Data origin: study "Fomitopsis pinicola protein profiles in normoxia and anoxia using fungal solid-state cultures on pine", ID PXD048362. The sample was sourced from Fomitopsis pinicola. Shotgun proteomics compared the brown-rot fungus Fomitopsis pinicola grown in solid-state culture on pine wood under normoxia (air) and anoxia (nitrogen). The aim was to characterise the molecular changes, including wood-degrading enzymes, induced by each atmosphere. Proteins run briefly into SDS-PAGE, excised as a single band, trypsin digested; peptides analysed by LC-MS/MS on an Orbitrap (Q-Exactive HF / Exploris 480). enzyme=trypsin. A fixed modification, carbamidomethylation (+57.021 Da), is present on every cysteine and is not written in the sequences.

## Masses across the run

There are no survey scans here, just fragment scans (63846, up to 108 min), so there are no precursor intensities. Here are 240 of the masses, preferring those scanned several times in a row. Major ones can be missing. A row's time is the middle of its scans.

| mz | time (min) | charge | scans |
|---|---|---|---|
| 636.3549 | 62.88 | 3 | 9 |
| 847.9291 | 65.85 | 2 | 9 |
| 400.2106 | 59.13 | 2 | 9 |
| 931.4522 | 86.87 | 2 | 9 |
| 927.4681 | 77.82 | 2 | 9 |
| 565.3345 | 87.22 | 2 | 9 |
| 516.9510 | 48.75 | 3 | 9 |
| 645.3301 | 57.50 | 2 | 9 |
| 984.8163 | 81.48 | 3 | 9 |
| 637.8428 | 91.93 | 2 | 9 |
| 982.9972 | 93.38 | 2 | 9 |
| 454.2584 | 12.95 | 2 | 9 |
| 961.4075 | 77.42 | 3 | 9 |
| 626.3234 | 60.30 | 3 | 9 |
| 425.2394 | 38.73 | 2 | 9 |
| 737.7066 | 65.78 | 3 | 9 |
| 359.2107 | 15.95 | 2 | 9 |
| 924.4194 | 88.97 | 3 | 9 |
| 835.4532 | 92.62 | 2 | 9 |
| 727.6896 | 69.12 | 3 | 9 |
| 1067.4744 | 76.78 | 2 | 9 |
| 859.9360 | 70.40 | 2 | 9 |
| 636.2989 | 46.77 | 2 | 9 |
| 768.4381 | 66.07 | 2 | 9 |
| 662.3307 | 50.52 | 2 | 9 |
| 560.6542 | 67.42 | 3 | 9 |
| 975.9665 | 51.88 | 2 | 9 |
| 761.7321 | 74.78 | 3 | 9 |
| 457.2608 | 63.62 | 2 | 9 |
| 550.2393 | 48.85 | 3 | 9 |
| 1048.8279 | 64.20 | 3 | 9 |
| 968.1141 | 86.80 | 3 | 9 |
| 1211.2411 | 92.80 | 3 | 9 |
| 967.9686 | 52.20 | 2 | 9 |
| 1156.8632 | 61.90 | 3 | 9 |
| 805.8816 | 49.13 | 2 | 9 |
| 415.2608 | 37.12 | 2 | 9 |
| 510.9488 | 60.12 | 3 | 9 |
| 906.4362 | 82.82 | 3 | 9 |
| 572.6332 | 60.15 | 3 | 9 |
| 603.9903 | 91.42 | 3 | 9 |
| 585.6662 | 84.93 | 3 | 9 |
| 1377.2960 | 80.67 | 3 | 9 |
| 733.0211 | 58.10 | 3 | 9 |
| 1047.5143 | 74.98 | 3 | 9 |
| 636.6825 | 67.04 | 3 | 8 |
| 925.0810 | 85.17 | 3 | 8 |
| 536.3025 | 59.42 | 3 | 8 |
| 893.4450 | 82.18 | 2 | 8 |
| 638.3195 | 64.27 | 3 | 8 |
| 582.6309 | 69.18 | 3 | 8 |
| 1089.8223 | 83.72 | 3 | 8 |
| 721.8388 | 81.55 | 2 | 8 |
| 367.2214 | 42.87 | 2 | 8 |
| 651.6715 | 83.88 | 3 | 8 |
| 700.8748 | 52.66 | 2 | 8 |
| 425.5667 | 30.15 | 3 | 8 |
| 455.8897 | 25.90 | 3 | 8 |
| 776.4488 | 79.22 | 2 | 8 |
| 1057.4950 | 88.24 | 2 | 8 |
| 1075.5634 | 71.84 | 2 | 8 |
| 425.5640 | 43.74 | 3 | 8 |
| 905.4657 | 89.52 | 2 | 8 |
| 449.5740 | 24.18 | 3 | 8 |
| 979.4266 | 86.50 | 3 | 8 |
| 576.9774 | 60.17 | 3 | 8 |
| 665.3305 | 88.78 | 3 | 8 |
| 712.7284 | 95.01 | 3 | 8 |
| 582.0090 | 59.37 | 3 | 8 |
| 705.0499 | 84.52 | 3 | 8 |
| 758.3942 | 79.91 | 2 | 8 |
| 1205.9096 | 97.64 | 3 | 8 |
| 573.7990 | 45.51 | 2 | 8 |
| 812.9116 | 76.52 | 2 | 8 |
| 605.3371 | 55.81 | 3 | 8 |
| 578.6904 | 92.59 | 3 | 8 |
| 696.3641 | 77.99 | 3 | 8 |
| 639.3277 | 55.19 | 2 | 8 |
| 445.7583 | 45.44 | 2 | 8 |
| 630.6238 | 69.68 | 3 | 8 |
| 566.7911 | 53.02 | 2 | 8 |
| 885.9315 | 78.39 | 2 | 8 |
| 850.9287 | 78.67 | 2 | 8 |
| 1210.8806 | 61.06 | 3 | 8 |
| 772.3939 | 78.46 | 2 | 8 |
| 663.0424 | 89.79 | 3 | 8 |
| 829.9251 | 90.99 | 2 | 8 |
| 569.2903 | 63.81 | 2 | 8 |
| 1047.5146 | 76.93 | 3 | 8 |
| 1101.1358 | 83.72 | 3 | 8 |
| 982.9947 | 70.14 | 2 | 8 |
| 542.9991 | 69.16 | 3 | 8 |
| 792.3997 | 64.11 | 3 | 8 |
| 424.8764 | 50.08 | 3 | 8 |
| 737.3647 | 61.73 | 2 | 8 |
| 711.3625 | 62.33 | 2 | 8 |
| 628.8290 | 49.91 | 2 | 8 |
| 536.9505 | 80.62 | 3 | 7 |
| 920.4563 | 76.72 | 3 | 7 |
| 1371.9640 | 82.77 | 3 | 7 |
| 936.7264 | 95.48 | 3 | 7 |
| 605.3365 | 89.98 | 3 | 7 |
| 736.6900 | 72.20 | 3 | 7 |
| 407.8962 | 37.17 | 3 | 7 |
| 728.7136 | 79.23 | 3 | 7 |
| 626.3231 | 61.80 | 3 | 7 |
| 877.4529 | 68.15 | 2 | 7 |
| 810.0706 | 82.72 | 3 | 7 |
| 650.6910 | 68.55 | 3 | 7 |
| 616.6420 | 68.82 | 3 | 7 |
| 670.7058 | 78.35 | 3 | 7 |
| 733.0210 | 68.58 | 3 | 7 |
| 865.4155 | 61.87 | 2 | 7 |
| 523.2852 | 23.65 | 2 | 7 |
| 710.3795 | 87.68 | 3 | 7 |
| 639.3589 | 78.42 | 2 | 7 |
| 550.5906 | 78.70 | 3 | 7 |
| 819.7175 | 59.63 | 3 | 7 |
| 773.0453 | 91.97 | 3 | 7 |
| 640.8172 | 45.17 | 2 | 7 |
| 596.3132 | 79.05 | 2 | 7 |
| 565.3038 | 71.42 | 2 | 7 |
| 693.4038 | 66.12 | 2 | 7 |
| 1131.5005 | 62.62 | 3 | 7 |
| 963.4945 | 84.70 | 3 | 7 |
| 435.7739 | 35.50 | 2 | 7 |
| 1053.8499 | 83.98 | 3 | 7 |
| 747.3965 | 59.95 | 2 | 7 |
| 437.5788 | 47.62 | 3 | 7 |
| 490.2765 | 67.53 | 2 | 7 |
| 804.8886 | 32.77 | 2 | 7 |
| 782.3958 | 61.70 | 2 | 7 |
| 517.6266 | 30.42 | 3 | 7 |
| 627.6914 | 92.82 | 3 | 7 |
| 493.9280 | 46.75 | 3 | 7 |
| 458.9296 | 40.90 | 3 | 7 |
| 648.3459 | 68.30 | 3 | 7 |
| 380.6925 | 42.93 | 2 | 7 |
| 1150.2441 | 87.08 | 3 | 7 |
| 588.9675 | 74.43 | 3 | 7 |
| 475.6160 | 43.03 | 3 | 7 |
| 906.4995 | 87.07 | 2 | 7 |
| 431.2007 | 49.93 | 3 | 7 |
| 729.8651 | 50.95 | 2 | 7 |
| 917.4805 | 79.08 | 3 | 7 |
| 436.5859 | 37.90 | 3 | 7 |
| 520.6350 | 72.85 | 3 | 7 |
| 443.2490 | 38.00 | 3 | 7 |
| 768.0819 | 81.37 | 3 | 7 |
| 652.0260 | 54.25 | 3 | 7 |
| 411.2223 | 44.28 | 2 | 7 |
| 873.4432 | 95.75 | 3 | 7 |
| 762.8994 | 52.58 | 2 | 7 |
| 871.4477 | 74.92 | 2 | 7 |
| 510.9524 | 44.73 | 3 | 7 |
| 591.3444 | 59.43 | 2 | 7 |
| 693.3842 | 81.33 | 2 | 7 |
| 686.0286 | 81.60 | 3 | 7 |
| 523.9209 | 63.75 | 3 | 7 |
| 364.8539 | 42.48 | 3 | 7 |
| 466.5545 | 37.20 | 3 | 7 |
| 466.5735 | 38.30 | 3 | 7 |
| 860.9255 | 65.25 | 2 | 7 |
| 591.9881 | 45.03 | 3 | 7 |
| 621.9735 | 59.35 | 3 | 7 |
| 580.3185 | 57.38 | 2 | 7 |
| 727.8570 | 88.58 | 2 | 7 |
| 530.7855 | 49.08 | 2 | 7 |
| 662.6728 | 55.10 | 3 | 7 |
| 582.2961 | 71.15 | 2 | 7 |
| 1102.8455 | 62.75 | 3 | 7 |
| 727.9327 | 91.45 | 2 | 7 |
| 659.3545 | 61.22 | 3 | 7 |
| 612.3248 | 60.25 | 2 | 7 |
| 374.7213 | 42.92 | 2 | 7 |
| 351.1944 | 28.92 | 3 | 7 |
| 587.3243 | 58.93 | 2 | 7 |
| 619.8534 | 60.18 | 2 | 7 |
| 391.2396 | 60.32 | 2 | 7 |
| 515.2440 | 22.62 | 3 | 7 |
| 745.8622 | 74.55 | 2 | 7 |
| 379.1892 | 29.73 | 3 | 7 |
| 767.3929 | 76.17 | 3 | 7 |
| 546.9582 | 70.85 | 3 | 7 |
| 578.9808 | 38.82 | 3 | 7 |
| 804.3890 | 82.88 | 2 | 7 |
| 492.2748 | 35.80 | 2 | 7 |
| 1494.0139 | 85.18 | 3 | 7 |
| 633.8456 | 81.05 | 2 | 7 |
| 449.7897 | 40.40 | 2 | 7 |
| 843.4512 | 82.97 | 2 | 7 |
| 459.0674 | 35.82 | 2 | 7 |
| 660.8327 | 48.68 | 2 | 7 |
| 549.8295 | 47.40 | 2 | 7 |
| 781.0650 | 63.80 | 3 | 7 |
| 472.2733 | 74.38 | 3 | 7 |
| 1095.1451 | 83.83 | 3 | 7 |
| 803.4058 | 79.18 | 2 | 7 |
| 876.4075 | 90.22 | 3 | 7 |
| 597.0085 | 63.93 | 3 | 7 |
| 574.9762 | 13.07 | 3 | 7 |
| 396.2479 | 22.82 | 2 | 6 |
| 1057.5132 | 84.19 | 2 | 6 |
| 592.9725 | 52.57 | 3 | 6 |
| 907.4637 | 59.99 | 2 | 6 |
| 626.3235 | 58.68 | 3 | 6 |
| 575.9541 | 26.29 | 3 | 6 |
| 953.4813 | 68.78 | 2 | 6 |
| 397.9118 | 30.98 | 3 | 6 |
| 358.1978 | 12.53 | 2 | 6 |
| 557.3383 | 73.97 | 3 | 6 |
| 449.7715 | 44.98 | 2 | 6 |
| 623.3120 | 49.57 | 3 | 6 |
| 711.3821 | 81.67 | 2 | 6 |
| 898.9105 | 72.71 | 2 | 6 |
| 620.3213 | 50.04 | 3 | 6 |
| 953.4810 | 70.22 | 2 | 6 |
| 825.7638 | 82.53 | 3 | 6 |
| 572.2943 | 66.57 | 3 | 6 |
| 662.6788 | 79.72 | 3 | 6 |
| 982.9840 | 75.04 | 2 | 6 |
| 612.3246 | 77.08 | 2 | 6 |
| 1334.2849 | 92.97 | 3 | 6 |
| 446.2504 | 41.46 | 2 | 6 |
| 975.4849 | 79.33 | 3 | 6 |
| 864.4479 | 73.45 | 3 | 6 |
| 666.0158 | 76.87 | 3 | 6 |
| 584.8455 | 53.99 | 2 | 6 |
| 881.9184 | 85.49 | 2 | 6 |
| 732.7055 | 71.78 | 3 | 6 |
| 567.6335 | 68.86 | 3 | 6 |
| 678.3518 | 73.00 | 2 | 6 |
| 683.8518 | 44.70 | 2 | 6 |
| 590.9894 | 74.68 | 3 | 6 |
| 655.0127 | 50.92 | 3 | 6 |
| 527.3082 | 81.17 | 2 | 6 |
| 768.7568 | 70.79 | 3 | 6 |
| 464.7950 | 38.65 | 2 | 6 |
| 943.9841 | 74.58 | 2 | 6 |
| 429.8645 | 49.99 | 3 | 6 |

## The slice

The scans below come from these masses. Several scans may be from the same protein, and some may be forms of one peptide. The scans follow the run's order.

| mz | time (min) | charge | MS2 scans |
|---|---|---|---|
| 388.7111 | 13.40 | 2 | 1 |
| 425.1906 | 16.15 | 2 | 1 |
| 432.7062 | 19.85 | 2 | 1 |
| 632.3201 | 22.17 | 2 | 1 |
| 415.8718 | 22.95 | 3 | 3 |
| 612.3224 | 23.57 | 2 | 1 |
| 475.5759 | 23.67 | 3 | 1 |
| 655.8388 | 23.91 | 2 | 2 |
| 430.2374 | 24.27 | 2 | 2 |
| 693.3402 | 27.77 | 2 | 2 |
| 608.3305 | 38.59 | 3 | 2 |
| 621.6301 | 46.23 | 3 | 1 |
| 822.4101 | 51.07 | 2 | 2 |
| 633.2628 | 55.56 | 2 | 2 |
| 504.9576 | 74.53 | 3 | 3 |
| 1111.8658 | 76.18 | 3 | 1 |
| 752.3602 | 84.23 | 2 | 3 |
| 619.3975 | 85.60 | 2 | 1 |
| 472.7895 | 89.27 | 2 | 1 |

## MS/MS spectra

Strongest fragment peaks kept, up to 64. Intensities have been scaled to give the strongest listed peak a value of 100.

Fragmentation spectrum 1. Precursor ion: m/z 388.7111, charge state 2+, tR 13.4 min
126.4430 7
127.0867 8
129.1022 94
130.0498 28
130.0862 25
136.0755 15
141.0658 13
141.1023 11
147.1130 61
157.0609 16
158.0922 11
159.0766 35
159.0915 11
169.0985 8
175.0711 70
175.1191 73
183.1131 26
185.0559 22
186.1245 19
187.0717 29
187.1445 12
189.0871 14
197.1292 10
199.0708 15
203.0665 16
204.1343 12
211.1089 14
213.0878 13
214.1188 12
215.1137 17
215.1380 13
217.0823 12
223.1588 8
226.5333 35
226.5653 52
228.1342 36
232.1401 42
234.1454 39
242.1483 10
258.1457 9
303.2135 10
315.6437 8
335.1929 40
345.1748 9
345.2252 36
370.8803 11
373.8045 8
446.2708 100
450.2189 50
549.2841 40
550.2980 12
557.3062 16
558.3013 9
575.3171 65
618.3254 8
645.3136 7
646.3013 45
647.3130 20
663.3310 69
Annotated peaks:
y1-H2O	129.1022
y6	663.3310
y1	147.1130
y4	450.2189
y6-NH3	646.3013
y5	549.2841
y3	335.1929
y2	234.1454
b2	228.1342
y1-NH3	130.0862
b2-NH3	211.1089
Interpretation: LNVDTSK (confident)
Protein: Alpha/beta hydrolase fold-3 domain-containing protein (FOMPIDRAFT_1028181, S8EHZ1, Fomitopsis schrenkii)

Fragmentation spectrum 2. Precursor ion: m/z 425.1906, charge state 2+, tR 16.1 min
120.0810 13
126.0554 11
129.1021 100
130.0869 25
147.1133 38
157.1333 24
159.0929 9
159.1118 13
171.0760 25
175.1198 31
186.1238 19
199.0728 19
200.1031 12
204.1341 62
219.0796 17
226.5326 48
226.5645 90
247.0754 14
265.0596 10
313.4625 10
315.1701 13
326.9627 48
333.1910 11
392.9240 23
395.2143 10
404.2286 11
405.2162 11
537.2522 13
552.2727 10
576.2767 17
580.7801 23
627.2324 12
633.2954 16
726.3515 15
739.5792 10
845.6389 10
Annotated peaks:
y1-H2O	129.1021
y1	147.1133
y1-NH3	130.0869
b2-H2O	199.0728
y5	576.2767
y6	633.2954
y3	404.2286
y2	333.1910
imm(W)	159.0929
Interpretation: ESGGDAWK (probable)
Protein: aldehyde dehydrogenase (NAD(+)) (FOMPIDRAFT_1037244, S8E0X2, Fomitopsis schrenkii)

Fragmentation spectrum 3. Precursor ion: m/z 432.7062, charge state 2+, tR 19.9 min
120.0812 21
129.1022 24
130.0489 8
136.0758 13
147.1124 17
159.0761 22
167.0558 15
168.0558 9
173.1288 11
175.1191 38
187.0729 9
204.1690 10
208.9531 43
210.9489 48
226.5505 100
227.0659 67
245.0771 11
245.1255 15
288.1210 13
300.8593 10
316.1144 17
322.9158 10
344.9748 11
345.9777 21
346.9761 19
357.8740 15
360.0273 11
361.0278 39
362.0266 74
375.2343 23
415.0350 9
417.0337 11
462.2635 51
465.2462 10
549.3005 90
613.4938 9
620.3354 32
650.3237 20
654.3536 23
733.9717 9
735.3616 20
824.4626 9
Annotated peaks:
y5	549.3005
b2-H2O	227.0659
y4	462.2635
y1	175.1191
y6	620.3354
y3	375.2343
y7	735.3616
b3	316.1144
y2-NH3	245.1255
a3	288.1210
b2	245.0771
b1	130.0489
Interpretation: [Acetyl]-SDASSISR (confident)
Protein: T6SS Phospholipase effector Tle1-like catalytic domain-containing protein (FOMPIDRAFT_1022395, S8FQ71, Fomitopsis schrenkii)

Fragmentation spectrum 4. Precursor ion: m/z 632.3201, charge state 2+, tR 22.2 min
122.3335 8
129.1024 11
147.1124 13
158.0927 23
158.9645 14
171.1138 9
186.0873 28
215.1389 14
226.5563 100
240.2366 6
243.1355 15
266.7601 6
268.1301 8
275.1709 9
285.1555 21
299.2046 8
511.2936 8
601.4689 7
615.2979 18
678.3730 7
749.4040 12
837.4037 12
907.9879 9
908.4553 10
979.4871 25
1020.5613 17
Annotated peaks:
b2	186.0873
y9	979.4871
a2	158.0927
b3	285.1555
y1	147.1124
y7	837.4037
y1-H2O	129.1024
y8	908.4553
y2	275.1709
b3-NH3	268.1301
Interpretation: NAVAAGQDYVQK (confident)
Protein: Protein YIF1 (FOMPIDRAFT_1136636, S8EU73, Fomitopsis schrenkii)

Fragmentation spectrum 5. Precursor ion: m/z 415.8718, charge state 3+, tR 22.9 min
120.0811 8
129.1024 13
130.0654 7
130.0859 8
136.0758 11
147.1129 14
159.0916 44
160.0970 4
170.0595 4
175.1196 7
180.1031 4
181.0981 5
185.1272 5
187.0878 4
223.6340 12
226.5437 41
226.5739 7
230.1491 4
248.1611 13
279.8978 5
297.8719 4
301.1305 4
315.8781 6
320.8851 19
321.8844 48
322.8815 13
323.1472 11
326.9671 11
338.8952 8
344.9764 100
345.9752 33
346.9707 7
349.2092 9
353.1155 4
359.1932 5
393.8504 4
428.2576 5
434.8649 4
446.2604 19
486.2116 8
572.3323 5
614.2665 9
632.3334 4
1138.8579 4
Annotated peaks:
imm(W)	159.0916
y4	446.2604
y1	147.1129
y1-H2O	129.1024
y2	248.1611
y4²⁺	223.6340
b3	323.1472
imm(Y)	136.0758
b5	614.2665
y3	349.2092
b4	486.2116
y1-NH3	130.0859
y4-H2O	428.2576
y5	632.3334
y2-H2O	230.1491
imm(W) isotope	160.0970
Interpretation: ANHYQWPTTK (confident)
Protein: T6SS Phospholipase effector Tle1-like catalytic domain-containing protein (FOMPIDRAFT_1022395, S8FQ71, Fomitopsis schrenkii)

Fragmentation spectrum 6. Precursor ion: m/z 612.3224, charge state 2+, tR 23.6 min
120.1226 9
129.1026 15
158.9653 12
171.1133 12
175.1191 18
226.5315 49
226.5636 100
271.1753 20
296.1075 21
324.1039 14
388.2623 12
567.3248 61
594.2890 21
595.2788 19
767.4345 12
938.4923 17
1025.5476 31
Annotated peaks:
y5	567.3248
y10	1025.5476
y1	175.1191
y9	938.4923
y7	767.4345
a2	171.1133
Interpretation: TPSNGSLPPTPR (probable)
Protein: T6SS Phospholipase effector Tle1-like catalytic domain-containing protein (FOMPIDRAFT_1022395, S8FQ71, Fomitopsis schrenkii)

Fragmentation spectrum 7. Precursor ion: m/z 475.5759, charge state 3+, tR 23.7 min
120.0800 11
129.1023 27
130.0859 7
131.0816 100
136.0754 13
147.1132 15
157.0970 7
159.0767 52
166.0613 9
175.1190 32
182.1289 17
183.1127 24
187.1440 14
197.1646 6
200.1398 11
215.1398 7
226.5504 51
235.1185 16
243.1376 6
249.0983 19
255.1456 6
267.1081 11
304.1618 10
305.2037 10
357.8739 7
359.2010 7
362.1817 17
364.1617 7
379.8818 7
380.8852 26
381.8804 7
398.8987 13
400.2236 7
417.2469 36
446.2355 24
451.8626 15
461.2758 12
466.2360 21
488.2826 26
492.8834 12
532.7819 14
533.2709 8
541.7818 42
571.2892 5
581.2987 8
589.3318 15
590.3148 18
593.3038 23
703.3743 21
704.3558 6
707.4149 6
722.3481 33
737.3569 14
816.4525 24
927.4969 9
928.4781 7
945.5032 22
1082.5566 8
Annotated peaks:
a2	131.0816
b2	159.0767
y9²⁺	541.7818
y3	417.2469
b7	722.3481
y1	175.1190
y4	488.2826
y7	816.4525
y8	945.5032
y6	703.3743
internal HE-H2O	249.0983
y10²⁺	590.3148
internal PH	235.1185
y5	589.3318
y9-H2O²⁺	532.7819
internal HE	267.1081
y2	304.1618
y8-H2O	927.4969
y10-H2O²⁺	581.2987
y9-NH3²⁺	533.2709
y9	1082.5566
internal PHE	364.1617
y3-NH3	400.2236
y8-NH3	928.4781
Interpretation: SASPHELNTALER (confident)
Protein: aldehyde dehydrogenase (NAD(+)) (FOMPIDRAFT_1037244, S8E0X2, Fomitopsis schrenkii)

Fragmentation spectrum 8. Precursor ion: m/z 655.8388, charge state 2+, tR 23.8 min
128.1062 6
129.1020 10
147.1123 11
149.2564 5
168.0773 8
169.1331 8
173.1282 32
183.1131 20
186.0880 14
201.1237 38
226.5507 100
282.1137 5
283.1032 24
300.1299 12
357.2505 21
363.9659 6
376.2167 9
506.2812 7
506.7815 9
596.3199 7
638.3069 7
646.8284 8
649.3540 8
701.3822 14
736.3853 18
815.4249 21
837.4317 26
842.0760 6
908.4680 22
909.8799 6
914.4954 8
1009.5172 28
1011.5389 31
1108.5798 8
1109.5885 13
Annotated peaks:
y10	1011.5389
b3-NH3	283.1032
y3	357.2505
y8	815.4249
y7	701.3822
b2	186.0880
b3	300.1299
y1	147.1123
y1-H2O	129.1020
y10²⁺ isotope	506.7815
parent-H2O²⁺	646.8284
b2-H2O	168.0773
y9	914.4954
y11-NH3	1108.5798
y10²⁺	506.2812
Interpretation: QGNPVNGASEPLK (confident)
Protein: Alpha/beta hydrolase fold-3 domain-containing protein (FOMPIDRAFT_1028181, S8EHZ1, Fomitopsis schrenkii)

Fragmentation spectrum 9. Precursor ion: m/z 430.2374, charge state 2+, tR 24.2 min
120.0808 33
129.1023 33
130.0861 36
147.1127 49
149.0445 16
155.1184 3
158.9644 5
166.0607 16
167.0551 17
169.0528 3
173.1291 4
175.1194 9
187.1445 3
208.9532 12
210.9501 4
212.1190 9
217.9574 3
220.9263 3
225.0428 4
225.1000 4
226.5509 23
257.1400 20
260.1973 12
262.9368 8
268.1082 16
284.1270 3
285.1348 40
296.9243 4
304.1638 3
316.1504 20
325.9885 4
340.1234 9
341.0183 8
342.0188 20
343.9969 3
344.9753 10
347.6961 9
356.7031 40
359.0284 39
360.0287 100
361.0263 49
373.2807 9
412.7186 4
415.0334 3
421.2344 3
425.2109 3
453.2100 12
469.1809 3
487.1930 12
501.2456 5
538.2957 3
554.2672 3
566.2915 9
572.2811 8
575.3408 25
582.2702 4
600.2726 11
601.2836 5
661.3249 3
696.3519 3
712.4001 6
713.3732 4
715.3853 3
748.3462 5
Annotated peaks:
y1	147.1127
b2	285.1348
y6²⁺	356.7031
y1-NH3	130.0861
imm(F)	120.0808
y1-H2O	129.1023
y5	575.3408
a2	257.1400
internal SDL	316.1504
b4	487.1930
y2	260.1973
internal HSDL	453.2100
b5	600.2726
y3	373.2807
y6-H2O²⁺	347.6961
internal HSD	340.1234
a5	572.2811
y6	712.4001
b5-H2O	582.2702
b4-H2O	469.1809
parent-H2O²⁺	421.2344
Interpretation: FHSDLLK (confident)
Protein: T6SS Phospholipase effector Tle1-like catalytic domain-containing protein (FOMPIDRAFT_1022395, S8FQ71, Fomitopsis schrenkii)

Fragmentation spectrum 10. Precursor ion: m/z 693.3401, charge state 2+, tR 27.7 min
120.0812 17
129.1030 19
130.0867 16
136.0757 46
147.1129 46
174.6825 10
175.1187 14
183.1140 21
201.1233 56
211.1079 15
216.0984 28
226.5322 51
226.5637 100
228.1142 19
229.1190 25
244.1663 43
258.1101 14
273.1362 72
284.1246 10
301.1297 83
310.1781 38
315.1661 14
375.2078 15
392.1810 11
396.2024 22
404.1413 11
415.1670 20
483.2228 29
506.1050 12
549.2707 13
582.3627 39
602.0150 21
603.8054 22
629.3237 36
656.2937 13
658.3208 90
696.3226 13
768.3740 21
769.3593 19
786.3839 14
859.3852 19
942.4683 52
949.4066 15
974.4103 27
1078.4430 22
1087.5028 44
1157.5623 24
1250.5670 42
Annotated peaks:
y6	658.3208
a2	201.1233
y9	942.4683
y1	147.1129
y2	244.1663
b5-H2O	483.2228
b2	229.1190
y11	1157.5623
y7-H2O	768.3740
internal PGEM	415.1670
y7-NH3	769.3593
y1-H2O	129.1030
y1-NH3	130.0867
b2-H2O	211.1079
y3	375.2078
y7	786.3839
internal VSQ	315.1661
internal PGE	284.1246
Interpretation: EVSQGVQPGEMPK (confident)
Protein: T6SS Phospholipase effector Tle1-like catalytic domain-containing protein (FOMPIDRAFT_1022395, S8FQ71, Fomitopsis schrenkii)
Probable second peptide in the scan: HYIDYEQEYK, 2+, precursor 694.31. Ions: b2 301.1297, y2 310.1781, y5 696.3226, y6 859.3852, b7 949.4066, y7 974.4103, b8 1078.4430, y8 1087.5028, y9 1250.5670

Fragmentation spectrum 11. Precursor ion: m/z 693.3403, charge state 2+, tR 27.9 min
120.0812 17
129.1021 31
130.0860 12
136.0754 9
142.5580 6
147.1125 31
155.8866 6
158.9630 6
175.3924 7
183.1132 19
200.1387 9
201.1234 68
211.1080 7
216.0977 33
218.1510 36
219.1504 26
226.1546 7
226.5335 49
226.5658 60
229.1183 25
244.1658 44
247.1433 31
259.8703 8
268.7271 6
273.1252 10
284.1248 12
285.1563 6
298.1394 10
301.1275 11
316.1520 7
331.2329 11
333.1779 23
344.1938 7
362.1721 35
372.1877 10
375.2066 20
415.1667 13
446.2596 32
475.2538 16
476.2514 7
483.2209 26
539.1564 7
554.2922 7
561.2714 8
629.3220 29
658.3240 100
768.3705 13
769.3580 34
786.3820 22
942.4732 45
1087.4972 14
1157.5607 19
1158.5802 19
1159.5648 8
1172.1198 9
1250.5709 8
The same precursor as scan 10 and at about the same time. Shared peaks include that scan's b2, y1, y2, y3, y6, y7, y9 and y11.
Annotated peaks:
y6	658.3240
a2	201.1234
y9	942.4732
y2	244.1658
y7-NH3	769.3580
internal SQ	216.0977
y1-H2O	129.1021
y1	147.1125
b5-H2O	483.2209
b2	229.1183
y7	786.3820
y3	375.2066
y11	1157.5607
internal PGEM	415.1667
y7-H2O	768.3705
internal PGE	284.1248
y1-NH3	130.0860
internal VSQG	372.1877
b3-H2O	298.1394
y5	561.2714
b2-H2O	211.1080
y2-H2O	226.1546
b3	316.1520
internal QGV	285.1563
Interpretation: EVSQGVQPGEMPK (confident)
Protein: T6SS Phospholipase effector Tle1-like catalytic domain-containing protein (FOMPIDRAFT_1022395, S8FQ71, Fomitopsis schrenkii)

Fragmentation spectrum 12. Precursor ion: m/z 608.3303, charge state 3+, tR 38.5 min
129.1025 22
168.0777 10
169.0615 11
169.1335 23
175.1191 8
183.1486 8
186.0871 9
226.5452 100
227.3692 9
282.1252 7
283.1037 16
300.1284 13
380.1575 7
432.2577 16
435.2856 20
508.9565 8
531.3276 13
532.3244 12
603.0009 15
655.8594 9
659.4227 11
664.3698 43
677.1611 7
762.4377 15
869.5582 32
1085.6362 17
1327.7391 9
Annotated peaks: -
Interpretation: none found

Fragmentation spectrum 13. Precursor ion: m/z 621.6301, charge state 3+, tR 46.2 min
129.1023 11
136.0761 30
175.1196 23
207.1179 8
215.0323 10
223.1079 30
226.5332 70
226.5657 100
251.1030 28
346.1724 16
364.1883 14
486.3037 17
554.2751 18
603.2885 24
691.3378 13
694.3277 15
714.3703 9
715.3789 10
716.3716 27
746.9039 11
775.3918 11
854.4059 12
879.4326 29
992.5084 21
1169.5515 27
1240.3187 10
Annotated peaks:
imm(Y)	136.0761
y14-H2O²⁺	879.4326
y9	1169.5515
y1	175.1196
y4	554.2751
y5²⁺	346.1724
b6	694.3277
y5	691.3378
y6	854.4059
Interpretation: SNHQQVPFAYHMFTR (probable)
Protein: T6SS Phospholipase effector Tle1-like catalytic domain-containing protein (FOMPIDRAFT_1022395, S8FQ71, Fomitopsis schrenkii)

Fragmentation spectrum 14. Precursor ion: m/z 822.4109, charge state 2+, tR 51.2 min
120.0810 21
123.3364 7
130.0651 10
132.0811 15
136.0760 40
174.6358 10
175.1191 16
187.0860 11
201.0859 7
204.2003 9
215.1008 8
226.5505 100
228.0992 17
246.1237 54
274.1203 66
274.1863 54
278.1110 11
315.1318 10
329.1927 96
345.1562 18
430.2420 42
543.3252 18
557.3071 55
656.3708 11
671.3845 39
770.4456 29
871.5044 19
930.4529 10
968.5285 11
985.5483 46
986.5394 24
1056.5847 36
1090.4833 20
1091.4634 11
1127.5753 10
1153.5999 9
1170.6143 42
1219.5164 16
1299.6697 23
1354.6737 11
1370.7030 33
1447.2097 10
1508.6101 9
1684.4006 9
Annotated peaks:
y3	329.1927
b2	274.1203
a2	246.1237
y9	985.5483
y11	1170.6143
y4	430.2420
y6	671.3845
y10	1056.5847
y13	1370.7030
y7	770.4456
y12	1299.6697
y8	871.5044
y5	543.3252
b3	345.1562
y1	175.1191
y9-NH3	968.5285
internal AEN	315.1318
y11-NH3	1153.5999
internal AE	201.0859
Interpretation: SWAENANTVQLTPGR (confident)
Protein: Alpha/beta hydrolase fold-3 domain-containing protein (FOMPIDRAFT_1028181, S8EHZ1, Fomitopsis schrenkii)
Probable second peptide in the scan: GGYFECCNVPADVR, 2+, precursor 822.35. Ions: y2 274.1863, y5 557.3071, y6 656.3708, y8 930.4529, y9 1090.4833, y10 1219.5164

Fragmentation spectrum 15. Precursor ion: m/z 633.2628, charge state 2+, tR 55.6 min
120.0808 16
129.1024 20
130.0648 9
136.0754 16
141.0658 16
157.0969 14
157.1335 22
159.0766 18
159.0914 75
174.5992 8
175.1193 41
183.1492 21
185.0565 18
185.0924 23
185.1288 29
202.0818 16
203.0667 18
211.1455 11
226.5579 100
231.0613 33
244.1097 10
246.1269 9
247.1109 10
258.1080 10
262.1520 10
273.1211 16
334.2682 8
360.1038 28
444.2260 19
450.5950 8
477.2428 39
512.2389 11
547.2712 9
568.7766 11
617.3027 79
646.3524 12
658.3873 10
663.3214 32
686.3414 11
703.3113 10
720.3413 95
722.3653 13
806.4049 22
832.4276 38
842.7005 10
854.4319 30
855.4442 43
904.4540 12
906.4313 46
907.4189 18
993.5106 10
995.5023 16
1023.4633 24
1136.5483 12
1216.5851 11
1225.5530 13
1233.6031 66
Annotated peaks:
y6	720.3413
imm(W)	159.0914
y7	906.4313
y1	175.1193
y4	477.2428
b2	231.0613
y5	663.3214
b3	360.1038
a2	203.0667
y2	262.1520
y6-NH3	703.3113
Interpretation: DDEWGWSQSR (confident)
Protein: T6SS Phospholipase effector Tle1-like catalytic domain-containing protein (FOMPIDRAFT_1022395, S8FQ71, Fomitopsis schrenkii)

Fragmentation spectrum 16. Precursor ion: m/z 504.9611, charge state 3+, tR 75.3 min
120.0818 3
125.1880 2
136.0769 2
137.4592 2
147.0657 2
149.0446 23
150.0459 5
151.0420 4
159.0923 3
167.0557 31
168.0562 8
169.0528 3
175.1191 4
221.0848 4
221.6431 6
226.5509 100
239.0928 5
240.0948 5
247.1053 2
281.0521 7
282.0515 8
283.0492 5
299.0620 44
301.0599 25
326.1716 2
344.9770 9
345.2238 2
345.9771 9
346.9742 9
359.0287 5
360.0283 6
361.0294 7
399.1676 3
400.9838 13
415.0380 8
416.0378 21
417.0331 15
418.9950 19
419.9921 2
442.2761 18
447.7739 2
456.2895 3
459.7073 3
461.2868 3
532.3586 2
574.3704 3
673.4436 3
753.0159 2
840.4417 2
Annotated peaks:
y4	442.2761
y4²⁺	221.6431
y1	175.1191
imm(W)	159.0923
b6	673.4436
y7	840.4417
y3	345.2238
Interpretation: VPLHLLPWDPAVR (possible)
Protein: Alpha/beta hydrolase fold-3 domain-containing protein (FOMPIDRAFT_1028181, S8EHZ1, Fomitopsis schrenkii), if the peptide is right

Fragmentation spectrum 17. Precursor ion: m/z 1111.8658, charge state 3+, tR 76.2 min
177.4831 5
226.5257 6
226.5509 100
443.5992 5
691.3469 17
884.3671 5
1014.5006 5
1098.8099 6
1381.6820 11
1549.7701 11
Annotated peaks:
y14²⁺	691.3469
y16	1549.7701
y14	1381.6820
y10	1014.5006
b8	884.3671
Interpretation: YVGSGQYEPLYDQVGGAPAPGVNYGATGGAYVR (possible)
Protein: Uncharacterized protein (FOMPIDRAFT_1051889, S8FHV3, Fomitopsis schrenkii), if the peptide is right

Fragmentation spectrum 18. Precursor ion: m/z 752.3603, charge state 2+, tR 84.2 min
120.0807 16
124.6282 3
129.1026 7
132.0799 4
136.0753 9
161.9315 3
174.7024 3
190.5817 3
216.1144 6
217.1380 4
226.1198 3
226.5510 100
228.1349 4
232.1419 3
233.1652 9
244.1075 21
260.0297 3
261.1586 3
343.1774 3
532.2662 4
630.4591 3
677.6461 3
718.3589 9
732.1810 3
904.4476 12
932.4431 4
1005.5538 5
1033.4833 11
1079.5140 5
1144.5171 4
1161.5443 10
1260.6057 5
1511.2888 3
Annotated peaks:
b2	244.1075
y7	904.4476
y8	1033.4833
y9	1161.5443
y6	718.3589
a2	216.1144
y10	1260.6057
y9-NH3	1144.5171
y4	532.2662
y2	232.1419
b3	343.1774
Interpretation: GWVQEWSVNWGR (confident)
Protein: T6SS Phospholipase effector Tle1-like catalytic domain-containing protein (FOMPIDRAFT_1022395, S8FQ71, Fomitopsis schrenkii)

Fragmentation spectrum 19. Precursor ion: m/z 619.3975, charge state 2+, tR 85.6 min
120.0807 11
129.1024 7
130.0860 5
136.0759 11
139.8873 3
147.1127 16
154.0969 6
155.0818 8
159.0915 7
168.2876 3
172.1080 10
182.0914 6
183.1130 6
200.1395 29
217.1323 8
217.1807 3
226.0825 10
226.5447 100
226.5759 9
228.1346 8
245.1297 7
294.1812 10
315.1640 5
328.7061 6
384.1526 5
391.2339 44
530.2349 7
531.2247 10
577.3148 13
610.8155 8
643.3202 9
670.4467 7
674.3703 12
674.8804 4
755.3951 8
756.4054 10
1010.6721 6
Annotated peaks:
a2	200.1395
y1	147.1127
b2	228.1346
y6	670.4467
y1-H2O	129.1024
y10	1010.6721
y1-NH3	130.0860
Interpretation: NLGGLIPITVLK (probable)
Protein: Protein YIF1 (FOMPIDRAFT_1136636, S8EU73, Fomitopsis schrenkii)

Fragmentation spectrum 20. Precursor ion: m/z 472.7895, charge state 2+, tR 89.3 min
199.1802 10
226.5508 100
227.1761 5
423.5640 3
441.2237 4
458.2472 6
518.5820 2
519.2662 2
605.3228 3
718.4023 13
Annotated peaks:
y5	718.4023
a2	199.1802
y3	458.2472
b2	227.1761
y3-NH3	441.2237
y4	605.3228
Interpretation: LLLFPWR (confident)
Protein: Protein YIF1 (FOMPIDRAFT_1136636, S8EU73, Fomitopsis schrenkii)

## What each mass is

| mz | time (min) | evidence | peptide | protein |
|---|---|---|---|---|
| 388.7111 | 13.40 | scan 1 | LNVDTSK | Alpha/beta hydrolase fold-3 domain-containing protein (S8EHZ1) |
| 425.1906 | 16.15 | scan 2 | ESGGDAWK | aldehyde dehydrogenase (NAD(+)) (S8E0X2) |
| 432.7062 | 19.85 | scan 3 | [Acetyl]-SDASSISR | T6SS Phospholipase effector Tle1-like catalytic domain-containing protein (S8FQ71) |
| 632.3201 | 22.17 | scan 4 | NAVAAGQDYVQK | Protein YIF1 (S8EU73) |
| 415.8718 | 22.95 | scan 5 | ANHYQWPTTK | T6SS Phospholipase effector Tle1-like catalytic domain-containing protein (S8FQ71) |
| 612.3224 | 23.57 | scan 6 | TPSNGSLPPTPR | T6SS Phospholipase effector Tle1-like catalytic domain-containing protein (S8FQ71) |
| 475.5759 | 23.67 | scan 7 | SASPHELNTALER | aldehyde dehydrogenase (NAD(+)) (S8E0X2) |
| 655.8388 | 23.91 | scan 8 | QGNPVNGASEPLK | Alpha/beta hydrolase fold-3 domain-containing protein (S8EHZ1) |
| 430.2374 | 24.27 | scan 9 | FHSDLLK | T6SS Phospholipase effector Tle1-like catalytic domain-containing protein (S8FQ71) |
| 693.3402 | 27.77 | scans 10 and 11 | EVSQGVQPGEMPK | T6SS Phospholipase effector Tle1-like catalytic domain-containing protein (S8FQ71) |
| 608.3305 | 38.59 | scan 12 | unassigned | - |
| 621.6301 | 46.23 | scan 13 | SNHQQVPFAYHMFTR | T6SS Phospholipase effector Tle1-like catalytic domain-containing protein (S8FQ71) |
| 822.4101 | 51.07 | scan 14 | SWAENANTVQLTPGR | Alpha/beta hydrolase fold-3 domain-containing protein (S8EHZ1) |
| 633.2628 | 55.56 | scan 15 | DDEWGWSQSR | T6SS Phospholipase effector Tle1-like catalytic domain-containing protein (S8FQ71) |
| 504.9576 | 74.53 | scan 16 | VPLHLLPWDPAVR (only a guess) | Alpha/beta hydrolase fold-3 domain-containing protein (S8EHZ1), if the peptide is right |
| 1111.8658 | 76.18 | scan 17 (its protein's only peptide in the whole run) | YVGSGQYEPLYDQVGGAPAPGVNYGATGGAYVR (uncertain) | Uncharacterized protein (S8FHV3), if the peptide is right (rests on one peptide) |
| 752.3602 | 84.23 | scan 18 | GWVQEWSVNWGR | T6SS Phospholipase effector Tle1-like catalytic domain-containing protein (S8FQ71) |
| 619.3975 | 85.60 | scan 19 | NLGGLIPITVLK | Protein YIF1 (S8EU73) |
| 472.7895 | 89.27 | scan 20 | LLLFPWR | Protein YIF1 (S8EU73) |

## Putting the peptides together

- Scans 1, 8 and 14: 3 peptides of Alpha/beta hydrolase fold-3 domain-containing protein (FOMPIDRAFT_1028181, S8EHZ1, Fomitopsis schrenkii). These scans cover residues 49-61, 158-164 and 216-230 of its 323 residues. Scan 16 may belong here too.
- Scans 2 and 7: 2 peptides of aldehyde dehydrogenase (NAD(+)) (FOMPIDRAFT_1037244, S8E0X2, Fomitopsis schrenkii). These scans cover residues 71-83 and 504-511 of its 538 residues.
- Scans 3, 5, 6, 9, 10, 11, 13, 15 and 18: 8 peptides of T6SS Phospholipase effector Tle1-like catalytic domain-containing protein (FOMPIDRAFT_1022395, S8FQ71, Fomitopsis schrenkii). These scans cover residues 2-21, 155-179, 237-259, 349-355 and 464-475 of its 524 residues.
- Scans 4, 19 and 20: 3 peptides of Protein YIF1 (FOMPIDRAFT_1136636, S8EU73, Fomitopsis schrenkii). These scans cover residues 39-62 and 78-84 of its 270 residues.